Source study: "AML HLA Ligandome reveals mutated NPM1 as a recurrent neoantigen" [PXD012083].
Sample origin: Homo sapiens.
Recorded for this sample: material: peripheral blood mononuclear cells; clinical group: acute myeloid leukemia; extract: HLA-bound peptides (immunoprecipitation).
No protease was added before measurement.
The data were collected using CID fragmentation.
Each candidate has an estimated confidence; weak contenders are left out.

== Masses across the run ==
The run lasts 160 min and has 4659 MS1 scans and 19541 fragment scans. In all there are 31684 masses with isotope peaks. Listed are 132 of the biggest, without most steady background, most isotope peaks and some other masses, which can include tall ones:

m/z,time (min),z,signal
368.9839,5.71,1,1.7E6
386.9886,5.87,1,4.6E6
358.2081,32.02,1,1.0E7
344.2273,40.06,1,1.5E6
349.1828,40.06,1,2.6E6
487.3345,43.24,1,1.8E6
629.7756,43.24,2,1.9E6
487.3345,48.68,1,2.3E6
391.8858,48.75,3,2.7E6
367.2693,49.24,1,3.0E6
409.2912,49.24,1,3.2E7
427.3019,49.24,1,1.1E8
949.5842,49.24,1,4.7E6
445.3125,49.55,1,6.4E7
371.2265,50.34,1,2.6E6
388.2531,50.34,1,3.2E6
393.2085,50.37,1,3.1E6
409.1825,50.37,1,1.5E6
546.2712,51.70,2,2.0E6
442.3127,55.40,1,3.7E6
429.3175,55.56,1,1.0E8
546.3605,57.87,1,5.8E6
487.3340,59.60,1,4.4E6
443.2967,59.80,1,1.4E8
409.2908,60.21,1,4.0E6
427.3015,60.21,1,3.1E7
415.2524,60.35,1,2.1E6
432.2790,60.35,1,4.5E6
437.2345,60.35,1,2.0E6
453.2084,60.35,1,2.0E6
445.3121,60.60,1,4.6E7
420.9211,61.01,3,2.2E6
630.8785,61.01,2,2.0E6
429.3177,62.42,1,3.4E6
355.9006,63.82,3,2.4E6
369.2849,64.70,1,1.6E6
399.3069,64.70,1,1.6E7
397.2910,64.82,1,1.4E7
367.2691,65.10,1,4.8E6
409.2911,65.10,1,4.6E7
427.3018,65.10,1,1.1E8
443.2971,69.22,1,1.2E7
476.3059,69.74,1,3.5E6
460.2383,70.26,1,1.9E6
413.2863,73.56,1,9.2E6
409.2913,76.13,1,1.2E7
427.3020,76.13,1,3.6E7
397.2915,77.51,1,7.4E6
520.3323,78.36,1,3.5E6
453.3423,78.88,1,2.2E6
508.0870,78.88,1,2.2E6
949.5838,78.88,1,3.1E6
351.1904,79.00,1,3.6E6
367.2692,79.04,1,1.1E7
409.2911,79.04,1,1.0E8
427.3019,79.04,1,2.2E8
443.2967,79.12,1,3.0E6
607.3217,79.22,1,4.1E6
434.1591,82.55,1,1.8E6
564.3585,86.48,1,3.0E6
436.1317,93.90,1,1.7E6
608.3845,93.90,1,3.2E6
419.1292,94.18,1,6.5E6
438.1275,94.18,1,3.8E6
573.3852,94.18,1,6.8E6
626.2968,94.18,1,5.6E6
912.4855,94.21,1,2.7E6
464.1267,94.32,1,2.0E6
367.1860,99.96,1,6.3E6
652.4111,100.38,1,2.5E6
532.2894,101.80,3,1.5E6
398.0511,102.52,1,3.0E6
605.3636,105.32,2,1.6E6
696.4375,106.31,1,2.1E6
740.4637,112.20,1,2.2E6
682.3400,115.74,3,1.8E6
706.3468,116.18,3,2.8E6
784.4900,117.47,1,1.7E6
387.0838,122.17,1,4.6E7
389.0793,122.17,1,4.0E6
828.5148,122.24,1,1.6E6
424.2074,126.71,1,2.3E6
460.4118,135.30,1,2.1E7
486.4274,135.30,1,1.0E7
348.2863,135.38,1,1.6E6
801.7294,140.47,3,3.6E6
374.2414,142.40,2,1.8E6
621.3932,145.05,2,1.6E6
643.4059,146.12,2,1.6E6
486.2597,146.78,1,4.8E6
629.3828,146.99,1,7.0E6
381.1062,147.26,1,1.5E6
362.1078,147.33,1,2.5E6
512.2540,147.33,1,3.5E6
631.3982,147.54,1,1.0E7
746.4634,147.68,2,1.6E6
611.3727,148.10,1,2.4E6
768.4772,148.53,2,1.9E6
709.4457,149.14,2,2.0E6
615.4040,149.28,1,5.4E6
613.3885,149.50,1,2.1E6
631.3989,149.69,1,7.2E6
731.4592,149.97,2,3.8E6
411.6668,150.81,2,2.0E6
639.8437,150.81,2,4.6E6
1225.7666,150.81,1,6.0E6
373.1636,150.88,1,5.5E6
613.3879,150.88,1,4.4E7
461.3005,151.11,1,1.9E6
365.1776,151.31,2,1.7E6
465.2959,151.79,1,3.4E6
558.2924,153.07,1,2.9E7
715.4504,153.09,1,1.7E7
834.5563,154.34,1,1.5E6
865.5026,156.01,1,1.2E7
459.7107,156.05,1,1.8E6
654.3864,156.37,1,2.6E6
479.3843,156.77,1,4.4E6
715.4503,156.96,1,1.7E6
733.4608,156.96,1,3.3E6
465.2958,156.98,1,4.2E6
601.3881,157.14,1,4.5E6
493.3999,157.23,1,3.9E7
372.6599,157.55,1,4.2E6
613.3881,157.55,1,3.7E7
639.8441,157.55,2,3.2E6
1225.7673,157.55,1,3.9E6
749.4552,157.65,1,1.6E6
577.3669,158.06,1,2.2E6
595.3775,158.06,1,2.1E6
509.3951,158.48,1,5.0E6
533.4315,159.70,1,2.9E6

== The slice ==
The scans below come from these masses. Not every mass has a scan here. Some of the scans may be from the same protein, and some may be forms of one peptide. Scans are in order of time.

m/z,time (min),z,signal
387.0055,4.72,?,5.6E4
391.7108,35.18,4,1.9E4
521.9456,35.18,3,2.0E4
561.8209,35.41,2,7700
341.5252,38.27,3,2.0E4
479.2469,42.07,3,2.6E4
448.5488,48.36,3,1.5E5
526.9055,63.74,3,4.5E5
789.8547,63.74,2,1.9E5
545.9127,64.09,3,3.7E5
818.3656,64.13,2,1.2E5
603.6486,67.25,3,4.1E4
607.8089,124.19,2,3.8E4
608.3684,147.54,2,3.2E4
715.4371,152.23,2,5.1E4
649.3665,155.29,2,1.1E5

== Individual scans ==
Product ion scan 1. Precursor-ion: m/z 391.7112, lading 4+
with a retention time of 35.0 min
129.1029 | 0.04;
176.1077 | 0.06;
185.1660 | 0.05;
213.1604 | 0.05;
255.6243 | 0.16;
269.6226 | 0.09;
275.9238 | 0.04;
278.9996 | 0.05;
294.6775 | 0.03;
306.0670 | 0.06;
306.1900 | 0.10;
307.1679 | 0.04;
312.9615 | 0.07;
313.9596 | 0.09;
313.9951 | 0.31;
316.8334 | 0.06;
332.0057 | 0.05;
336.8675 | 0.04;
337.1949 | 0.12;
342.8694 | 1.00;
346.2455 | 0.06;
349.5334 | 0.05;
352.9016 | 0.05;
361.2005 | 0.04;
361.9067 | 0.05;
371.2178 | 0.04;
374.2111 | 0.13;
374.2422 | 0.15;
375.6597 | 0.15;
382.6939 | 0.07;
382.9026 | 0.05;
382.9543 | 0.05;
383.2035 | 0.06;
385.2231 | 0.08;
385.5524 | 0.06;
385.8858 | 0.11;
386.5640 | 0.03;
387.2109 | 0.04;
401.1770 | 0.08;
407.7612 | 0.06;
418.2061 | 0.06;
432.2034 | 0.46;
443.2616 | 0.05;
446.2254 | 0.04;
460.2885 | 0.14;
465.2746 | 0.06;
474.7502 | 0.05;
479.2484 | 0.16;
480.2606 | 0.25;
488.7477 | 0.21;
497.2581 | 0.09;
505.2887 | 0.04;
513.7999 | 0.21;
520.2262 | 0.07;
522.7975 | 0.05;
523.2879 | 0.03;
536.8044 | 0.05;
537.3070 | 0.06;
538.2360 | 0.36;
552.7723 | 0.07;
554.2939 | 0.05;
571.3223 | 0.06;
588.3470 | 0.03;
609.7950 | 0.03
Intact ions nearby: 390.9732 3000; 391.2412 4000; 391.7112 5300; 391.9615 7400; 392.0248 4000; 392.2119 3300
Interpreted peaks: y1-H2O (129.10), b4 2+ (269.62), y5 2+ (294.68), y9 3+ (342.87), y3 (346.25), b6 2+ (375.66), parent-H2O 4+ (387.21), b3 (401.18), y7 2+ (407.76), b7 2+ (432.20), y4-NH3 (443.26), y4 (460.29), y8 2+ (465.27), b8 2+ (488.75), y9-NH3 2+ (505.29), y9 2+ (513.80), b4-H2O (520.23), b4 (538.24), b9 2+ (552.77), y5-NH3 (571.32), y5 (588.35), b10 2+ (609.80)
Suggested sequence: REDHPDLIQNAKK
Est. probability: 0.99

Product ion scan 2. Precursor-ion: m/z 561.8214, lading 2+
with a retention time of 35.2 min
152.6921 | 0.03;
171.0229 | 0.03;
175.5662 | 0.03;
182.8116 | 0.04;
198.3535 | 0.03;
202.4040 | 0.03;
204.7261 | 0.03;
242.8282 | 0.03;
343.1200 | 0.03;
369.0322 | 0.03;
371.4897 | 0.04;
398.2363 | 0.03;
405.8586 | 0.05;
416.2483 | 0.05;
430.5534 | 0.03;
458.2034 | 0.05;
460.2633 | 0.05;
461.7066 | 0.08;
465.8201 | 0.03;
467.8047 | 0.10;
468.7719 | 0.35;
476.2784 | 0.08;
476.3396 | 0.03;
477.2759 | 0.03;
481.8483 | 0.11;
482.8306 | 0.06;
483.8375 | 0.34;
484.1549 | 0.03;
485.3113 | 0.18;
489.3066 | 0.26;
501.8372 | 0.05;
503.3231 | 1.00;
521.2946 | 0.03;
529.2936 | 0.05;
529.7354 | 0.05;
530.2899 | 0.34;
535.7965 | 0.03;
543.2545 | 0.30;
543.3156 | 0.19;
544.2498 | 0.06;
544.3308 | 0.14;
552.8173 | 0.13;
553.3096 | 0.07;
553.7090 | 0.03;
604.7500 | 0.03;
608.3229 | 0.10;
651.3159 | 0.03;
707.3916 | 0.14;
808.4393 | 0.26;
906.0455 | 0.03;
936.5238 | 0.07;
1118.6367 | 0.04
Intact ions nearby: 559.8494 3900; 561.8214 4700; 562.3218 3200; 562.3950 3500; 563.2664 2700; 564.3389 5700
Interpreted peaks: b4-H2O (398.24), b4 (416.25), y9-NH3 2+ (460.26), y9 2+ (468.77), y5 (521.29), parent-H2O 2+ (552.82), parent-NH3 2+ (553.31), y6 (608.32), y7 (707.39), y8 (808.44), y9 (936.52)
Suggested sequence: SVKTVSSSSLK
Est. probability: 0.99

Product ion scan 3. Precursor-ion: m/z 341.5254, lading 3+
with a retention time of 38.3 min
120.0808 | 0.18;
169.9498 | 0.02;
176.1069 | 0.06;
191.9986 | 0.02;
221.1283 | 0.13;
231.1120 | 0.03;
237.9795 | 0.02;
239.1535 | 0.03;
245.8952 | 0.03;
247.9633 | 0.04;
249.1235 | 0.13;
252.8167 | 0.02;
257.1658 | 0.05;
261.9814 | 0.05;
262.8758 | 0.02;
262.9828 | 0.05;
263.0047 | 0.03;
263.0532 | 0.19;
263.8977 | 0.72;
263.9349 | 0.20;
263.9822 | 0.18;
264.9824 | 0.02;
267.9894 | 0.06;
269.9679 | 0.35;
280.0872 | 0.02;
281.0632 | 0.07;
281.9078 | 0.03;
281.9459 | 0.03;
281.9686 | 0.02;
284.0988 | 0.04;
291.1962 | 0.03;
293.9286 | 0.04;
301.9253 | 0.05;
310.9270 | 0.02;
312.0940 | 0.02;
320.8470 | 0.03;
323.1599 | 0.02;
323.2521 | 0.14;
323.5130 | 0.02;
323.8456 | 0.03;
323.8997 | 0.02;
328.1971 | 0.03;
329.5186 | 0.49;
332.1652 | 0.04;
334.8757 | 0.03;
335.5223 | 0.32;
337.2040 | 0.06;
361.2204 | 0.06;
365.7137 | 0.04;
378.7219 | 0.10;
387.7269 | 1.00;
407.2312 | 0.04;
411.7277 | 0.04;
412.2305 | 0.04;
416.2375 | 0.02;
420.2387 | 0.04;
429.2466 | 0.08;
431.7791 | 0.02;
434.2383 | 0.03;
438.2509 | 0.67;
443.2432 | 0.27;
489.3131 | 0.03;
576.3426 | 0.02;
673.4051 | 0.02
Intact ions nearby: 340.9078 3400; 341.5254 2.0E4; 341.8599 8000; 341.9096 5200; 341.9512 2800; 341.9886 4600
Interpreted peaks: F immonium (120.08), a2 (221.13), b2-H2O (231.11), b2 (249.12), y2-NH3 (257.17), y6-H2O 2+ (328.20), b3-H2O (332.17), parent-H2O 3+ (335.52), y6 2+ (337.20), y3 (361.22), y7-H2O 2+ (378.72), y7 2+ (387.73), y8-H2O 2+ (429.25), y8 2+ (438.25), y4 (489.31), y5 (576.34), y6 (673.41)
Suggested sequence: FTTPSKSVR
Est. probability: 0.99

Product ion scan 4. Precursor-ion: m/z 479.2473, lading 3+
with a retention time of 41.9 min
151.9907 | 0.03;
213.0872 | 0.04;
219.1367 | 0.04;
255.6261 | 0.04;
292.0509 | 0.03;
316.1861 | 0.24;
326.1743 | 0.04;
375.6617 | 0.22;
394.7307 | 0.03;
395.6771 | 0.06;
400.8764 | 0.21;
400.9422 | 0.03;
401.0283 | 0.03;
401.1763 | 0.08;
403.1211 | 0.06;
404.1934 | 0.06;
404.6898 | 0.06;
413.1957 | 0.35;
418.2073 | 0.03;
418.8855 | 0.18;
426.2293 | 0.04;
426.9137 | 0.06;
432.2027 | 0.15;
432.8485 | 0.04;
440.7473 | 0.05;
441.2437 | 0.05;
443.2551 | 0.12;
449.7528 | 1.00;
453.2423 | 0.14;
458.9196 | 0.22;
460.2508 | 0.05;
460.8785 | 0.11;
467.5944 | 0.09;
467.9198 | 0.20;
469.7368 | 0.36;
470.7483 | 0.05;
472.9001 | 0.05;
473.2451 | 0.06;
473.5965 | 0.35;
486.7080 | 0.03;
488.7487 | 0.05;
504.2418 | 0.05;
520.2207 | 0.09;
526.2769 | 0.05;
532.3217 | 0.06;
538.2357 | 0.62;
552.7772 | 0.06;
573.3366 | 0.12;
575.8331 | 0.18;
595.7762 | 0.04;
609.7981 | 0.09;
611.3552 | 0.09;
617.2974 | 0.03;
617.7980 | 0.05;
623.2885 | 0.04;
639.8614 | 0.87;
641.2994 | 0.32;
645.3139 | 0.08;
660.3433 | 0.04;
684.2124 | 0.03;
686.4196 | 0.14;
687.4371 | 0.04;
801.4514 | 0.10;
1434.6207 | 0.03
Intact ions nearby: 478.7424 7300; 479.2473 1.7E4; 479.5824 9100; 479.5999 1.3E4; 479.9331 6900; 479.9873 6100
Relative to scan 1, this peptide measures about 128.10 Da lighter. Shared peaks include that scan's b3, b4, b6 2+, b7 2+, b8 2+, b9 2+ and b10 2+. Shifted by that mass, divided by the ion's charge: scan 1's y5 to 460.25 (y4 here), y9 2+ to 449.75 (y8 2+ here).
Interpreted peaks: b6 2+ (375.66), b3 (401.18), b7 2+ (432.20), y8-H2O 2+ (440.75), y8-NH3 2+ (441.24), y8 2+ (449.75), y4 (460.25), parent-H2O 3+ (473.25), b8 2+ (488.75), b4-H2O (520.22), b4 (538.24), b9 2+ (552.78), y5 (573.34), b10 2+ (609.80), b11 2+ (645.31), y6 (686.42), y7 (801.45)
Suggested sequence: REDHPDLIQNAK
Est. probability: 0.99

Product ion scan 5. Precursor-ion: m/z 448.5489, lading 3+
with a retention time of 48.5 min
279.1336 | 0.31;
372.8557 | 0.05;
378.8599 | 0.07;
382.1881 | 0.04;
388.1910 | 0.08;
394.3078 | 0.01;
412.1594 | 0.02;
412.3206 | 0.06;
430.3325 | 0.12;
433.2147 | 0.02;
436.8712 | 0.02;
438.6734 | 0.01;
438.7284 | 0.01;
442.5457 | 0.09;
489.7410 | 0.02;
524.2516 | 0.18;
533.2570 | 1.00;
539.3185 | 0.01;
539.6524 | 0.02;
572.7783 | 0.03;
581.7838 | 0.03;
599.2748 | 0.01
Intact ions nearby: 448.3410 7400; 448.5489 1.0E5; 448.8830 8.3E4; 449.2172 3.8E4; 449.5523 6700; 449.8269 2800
Interpreted peaks: y2 (279.13), internal-GRSS (388.19), parent-H2O 3+ (442.55), b11 2+ (489.74), b12-H2O 2+ (524.25), b12 2+ (533.26), b13-H2O 2+ (572.78), b13 2+ (581.78), y13-H2O 2+ (599.27)
Suggested sequence: KGGSFGGRSSGSPY
Est. probability: 0.60

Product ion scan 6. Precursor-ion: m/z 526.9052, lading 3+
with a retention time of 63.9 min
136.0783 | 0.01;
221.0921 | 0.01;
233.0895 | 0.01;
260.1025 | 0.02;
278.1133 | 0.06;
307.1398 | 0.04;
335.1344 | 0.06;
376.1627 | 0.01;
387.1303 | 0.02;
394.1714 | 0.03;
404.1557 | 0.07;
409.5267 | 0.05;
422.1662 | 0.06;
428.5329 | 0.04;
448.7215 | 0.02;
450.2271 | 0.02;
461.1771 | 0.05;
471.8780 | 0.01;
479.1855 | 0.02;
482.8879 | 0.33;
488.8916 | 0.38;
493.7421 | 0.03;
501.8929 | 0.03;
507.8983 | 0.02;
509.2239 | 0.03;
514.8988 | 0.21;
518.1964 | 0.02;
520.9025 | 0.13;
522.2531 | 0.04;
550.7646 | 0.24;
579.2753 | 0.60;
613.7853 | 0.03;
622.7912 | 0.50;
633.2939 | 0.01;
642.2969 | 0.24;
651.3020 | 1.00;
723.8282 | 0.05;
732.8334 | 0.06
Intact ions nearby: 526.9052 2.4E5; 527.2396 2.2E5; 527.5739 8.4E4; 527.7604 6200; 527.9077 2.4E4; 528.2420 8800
Interpreted peaks: internal-GY (221.09), b3-H2O (260.10), b3 (278.11), a4 (307.14), b4 (335.13), a5 (394.17), b5-H2O (404.16), b5 (422.17), y8 2+ (450.23), b6-H2O (461.18), b6 (479.19), y15 3+ (488.89), y9 2+ (493.74), y16 3+ (507.90), b7-H2O (518.20), parent-H2O 3+ (520.90), y10 2+ (522.25), y11 2+ (550.76), y12 2+ (579.28), y13-H2O 2+ (613.79), y13 2+ (622.79), y14-H2O 2+ (642.30), y14 2+ (651.30), y15-H2O 2+ (723.83), y15 2+ (732.83)
Suggested sequence: GGYGSGGGSGGYGSRRF
Est. probability: 0.99

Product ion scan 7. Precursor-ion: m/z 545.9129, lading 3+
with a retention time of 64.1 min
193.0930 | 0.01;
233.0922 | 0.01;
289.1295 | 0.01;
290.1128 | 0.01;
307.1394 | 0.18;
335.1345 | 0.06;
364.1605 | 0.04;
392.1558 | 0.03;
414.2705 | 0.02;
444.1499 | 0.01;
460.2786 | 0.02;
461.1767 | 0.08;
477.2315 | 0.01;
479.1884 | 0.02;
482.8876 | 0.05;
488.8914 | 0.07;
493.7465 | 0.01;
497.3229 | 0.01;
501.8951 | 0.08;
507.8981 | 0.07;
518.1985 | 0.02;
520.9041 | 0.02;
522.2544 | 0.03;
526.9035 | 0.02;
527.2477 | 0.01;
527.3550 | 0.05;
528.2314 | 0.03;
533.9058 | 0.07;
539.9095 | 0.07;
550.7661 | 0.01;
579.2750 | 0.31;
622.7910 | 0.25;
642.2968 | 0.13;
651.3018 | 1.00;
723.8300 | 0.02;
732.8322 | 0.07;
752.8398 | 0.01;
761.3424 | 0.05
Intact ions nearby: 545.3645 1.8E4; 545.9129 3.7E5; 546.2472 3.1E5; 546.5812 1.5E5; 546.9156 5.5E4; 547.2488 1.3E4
Relative to scan 6, the neutral mass is about 57.02 Da heavier. The peaks in common include that scan's y10 2+, y11 2+, y12 2+, y13 2+, y14 2+, y15 2+, y15 3+ and y16 3+. Moved by the same mass: that scan's b3 to 335.13 (b4 here), b4 to 392.16 (b5 here), b5 to 479.19 (b6 here).
Interpreted peaks: a4 (307.14), b4 (335.13), a5 (364.16), b5 (392.16), y3-H2O (460.28), b6-H2O (461.18), b6 (479.19), y15 3+ (488.89), y9 2+ (493.75), y16 3+ (507.90), b7-H2O (518.20), y10 2+ (522.25), y17 3+ (526.90), parent-H2O 3+ (539.91), y11 2+ (550.77), y12 2+ (579.28), y13 2+ (622.79), y14-H2O 2+ (642.30), y14 2+ (651.30), y15-H2O 2+ (723.83), y15 2+ (732.83), y16 2+ (761.34)
Suggested sequence: GGGYGSGGGSGGYGSRRF
Est. probability: 0.90

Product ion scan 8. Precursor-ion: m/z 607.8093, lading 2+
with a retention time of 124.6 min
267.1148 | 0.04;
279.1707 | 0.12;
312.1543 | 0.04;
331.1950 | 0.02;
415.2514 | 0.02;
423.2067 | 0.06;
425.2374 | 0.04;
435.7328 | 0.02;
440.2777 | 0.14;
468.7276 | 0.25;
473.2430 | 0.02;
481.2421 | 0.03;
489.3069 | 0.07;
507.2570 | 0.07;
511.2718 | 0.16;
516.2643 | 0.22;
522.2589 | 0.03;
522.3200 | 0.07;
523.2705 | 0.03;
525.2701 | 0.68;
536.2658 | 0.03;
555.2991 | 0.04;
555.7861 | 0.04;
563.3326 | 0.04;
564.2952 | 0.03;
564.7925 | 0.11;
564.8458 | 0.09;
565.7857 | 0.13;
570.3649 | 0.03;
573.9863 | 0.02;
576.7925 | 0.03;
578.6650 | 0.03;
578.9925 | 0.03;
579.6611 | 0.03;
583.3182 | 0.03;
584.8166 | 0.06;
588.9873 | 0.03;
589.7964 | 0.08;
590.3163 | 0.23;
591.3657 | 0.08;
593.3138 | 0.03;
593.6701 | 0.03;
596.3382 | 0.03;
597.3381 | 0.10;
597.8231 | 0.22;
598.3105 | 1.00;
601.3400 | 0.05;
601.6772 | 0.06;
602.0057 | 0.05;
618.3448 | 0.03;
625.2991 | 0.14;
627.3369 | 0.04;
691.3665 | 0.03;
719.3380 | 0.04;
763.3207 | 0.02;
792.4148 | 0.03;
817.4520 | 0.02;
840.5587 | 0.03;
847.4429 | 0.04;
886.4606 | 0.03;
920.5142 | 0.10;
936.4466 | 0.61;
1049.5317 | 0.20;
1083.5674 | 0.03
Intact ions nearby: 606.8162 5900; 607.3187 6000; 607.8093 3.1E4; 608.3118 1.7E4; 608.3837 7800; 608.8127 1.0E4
Interpreted peaks: a2 (267.11), y2 (279.17), internal-PDV (312.15), internal-KTT (331.20), b3 (423.21), internal-PDVI (425.24), b8 2+ (468.73), b9-H2O 2+ (516.26), b9 2+ (525.27), y5 (590.32), b5 (625.30), y6 (691.37), y7 (792.41), y8 (920.51), b8 (936.45), b9 (1049.53), y9 (1083.57)
Suggested sequence: MYKTTPDVIF
Est. probability: 0.99

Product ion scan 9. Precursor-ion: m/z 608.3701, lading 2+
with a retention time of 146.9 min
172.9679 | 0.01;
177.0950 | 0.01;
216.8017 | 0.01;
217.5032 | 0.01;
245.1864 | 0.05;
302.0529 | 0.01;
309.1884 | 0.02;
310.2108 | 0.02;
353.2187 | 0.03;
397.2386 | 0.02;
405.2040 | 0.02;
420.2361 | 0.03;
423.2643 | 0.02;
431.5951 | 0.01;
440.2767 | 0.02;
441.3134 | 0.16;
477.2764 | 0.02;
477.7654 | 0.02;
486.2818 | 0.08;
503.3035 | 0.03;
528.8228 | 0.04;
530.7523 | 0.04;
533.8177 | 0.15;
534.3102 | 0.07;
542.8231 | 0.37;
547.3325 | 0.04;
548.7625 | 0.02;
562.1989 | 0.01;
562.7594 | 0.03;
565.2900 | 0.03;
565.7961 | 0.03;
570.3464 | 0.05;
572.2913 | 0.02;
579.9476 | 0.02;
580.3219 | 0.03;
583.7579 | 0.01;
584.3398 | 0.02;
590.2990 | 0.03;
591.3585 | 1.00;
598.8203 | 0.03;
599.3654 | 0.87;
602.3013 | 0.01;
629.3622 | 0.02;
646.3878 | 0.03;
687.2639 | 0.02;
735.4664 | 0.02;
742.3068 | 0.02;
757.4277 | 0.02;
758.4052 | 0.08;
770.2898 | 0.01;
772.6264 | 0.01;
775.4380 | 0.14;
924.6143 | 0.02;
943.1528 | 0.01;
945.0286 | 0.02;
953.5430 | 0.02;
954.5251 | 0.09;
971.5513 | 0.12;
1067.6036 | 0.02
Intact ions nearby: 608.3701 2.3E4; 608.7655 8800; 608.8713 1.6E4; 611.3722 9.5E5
Interpreted peaks: y2 (245.19), internal-PVL (310.21), y4 (441.31), b8-H2O 2+ (477.28), b8-NH3 2+ (477.77), b8 2+ (486.28), b9-H2O 2+ (533.82), b9-NH3 2+ (534.31), b9 2+ (542.82), y5 (570.35), parent-H2O 2+ (599.37), b5-NH3 (629.36), b5 (646.39), b6-H2O (757.43), b6-NH3 (758.41), b6 (775.44), y8 (924.61), b8-H2O (953.54), b8-NH3 (954.53), b8 (971.55), b9-NH3 (1067.60)
Suggested sequence: QYKLLEPVLL
Est. probability: 0.99

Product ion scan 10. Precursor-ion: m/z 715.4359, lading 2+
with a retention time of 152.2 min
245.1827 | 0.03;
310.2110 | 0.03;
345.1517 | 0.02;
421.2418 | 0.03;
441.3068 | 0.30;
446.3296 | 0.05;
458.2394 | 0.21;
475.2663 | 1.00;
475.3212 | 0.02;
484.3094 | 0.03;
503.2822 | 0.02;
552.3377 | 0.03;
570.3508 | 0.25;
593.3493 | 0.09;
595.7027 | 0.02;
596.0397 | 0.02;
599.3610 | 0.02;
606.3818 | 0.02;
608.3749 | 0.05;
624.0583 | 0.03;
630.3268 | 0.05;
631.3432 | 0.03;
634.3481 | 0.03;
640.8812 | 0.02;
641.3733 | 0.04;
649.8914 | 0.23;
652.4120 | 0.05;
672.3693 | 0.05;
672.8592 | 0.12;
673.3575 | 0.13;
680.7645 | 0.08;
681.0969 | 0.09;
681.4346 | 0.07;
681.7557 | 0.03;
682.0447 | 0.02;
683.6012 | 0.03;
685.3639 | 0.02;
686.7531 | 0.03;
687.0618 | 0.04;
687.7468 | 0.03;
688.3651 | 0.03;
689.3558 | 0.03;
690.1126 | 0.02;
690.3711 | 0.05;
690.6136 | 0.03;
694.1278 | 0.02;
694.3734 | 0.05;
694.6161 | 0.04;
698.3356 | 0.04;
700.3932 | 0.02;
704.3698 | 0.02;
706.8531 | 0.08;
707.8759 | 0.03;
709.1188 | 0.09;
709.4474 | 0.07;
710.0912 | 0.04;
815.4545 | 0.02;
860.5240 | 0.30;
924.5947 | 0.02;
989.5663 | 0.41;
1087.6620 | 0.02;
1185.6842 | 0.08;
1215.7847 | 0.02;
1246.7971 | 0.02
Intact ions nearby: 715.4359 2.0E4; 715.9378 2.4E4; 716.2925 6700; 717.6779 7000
Against scan 9, this peptide measures about 214.13 Da heavier. Shared peaks include that scan's y2, y4, y5 and y8. Moved by the same mass, divided by the ion's charge: that scan's b5 to 860.52 (b7 here), b6 to 989.57 (b8 here), b8 to 1185.68 (b10 here), b8 2+ to 593.35 (b10 2+ here), b9 2+ to 649.89 (b11 2+ here).
Interpreted peaks: y2 (245.18), internal-PVL (310.21), y4 (441.31), internal-KLLE (484.31), y5-H2O (552.34), y5 (570.35), b10 2+ (593.35), y10-H2O 2+ (599.36), y10 2+ (608.37), b5 (634.35), b11-H2O 2+ (640.88), b11-NH3 2+ (641.37), b11 2+ (649.89), b7 (860.52), y8 (924.59), b8 (989.57), y9 (1087.66), b10 (1185.68)
Suggested sequence: TLQYKLLEPVLL
Est. probability: 0.99

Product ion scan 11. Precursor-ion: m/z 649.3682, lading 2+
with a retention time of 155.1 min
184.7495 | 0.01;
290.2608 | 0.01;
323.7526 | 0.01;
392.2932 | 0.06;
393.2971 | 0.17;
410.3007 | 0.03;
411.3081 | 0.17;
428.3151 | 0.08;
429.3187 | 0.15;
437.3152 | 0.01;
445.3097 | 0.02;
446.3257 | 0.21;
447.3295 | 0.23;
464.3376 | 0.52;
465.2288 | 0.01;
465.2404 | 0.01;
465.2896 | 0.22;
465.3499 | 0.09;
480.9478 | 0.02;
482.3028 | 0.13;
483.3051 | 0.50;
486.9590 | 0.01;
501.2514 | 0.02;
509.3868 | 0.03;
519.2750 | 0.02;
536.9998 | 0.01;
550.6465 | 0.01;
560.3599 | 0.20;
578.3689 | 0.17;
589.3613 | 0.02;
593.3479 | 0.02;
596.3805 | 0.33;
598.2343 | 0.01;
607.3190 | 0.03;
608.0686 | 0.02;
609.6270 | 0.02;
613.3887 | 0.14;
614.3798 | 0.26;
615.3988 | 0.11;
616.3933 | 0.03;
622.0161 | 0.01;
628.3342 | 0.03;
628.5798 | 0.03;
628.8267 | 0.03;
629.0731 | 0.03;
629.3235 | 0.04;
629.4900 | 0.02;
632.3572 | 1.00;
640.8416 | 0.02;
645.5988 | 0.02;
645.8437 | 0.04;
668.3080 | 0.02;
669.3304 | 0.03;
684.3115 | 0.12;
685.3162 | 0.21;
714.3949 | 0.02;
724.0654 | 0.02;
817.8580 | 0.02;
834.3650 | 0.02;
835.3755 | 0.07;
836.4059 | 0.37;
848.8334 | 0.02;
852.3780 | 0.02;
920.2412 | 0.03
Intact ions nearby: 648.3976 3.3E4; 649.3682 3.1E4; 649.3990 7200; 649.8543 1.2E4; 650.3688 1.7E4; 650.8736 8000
Interpreted peaks: none
Suggested sequence: unassigned

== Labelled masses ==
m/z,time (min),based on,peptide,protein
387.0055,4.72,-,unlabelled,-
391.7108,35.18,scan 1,REDHPDLIQNAKK,UBTF
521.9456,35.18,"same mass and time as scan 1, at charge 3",REDHPDLIQNAKK,UBTF
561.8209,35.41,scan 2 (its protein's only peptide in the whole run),SVKTVSSSSLK,CWF19L2 (rests on one peptide)
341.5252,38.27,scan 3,FTTPSKSVR,RSL1D1
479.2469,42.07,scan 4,REDHPDLIQNAK,UBTF
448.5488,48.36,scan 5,KGGSFGGRSSGSPY (uncertain),"HNRNPA3, if the peptide is right"
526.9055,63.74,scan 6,GGYGSGGGSGGYGSRRF,HNRNPA3
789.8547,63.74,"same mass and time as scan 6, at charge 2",GGYGSGGGSGGYGSRRF,HNRNPA3
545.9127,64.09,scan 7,GGGYGSGGGSGGYGSRRF,HNRNPA3
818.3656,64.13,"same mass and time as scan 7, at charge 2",GGGYGSGGGSGGYGSRRF,HNRNPA3
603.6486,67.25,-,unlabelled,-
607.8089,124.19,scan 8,MYKTTPDVIF,RPS24
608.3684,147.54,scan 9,QYKLLEPVLL,RPS16
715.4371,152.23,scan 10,TLQYKLLEPVLL,RPS16
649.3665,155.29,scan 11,unlabelled,-

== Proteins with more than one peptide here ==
- Scans 1 and 4: 2 peptides of Nucleolar transcription factor 1 (UBTF, P17480). These scans cover residues 180-192 of its 764 residues.
- Scans 6 and 7: 2 peptides of Heterogeneous nuclear ribonucleoprotein A3 (HNRNPA3, P51991). These scans cover residues 361-378 of its 378 residues. Scan 5 may belong here too.
- Scans 9 and 10: 2 peptides of Small ribosomal subunit protein uS9 (RPS16, P62249). These scans cover residues 46-57 of its 146 residues.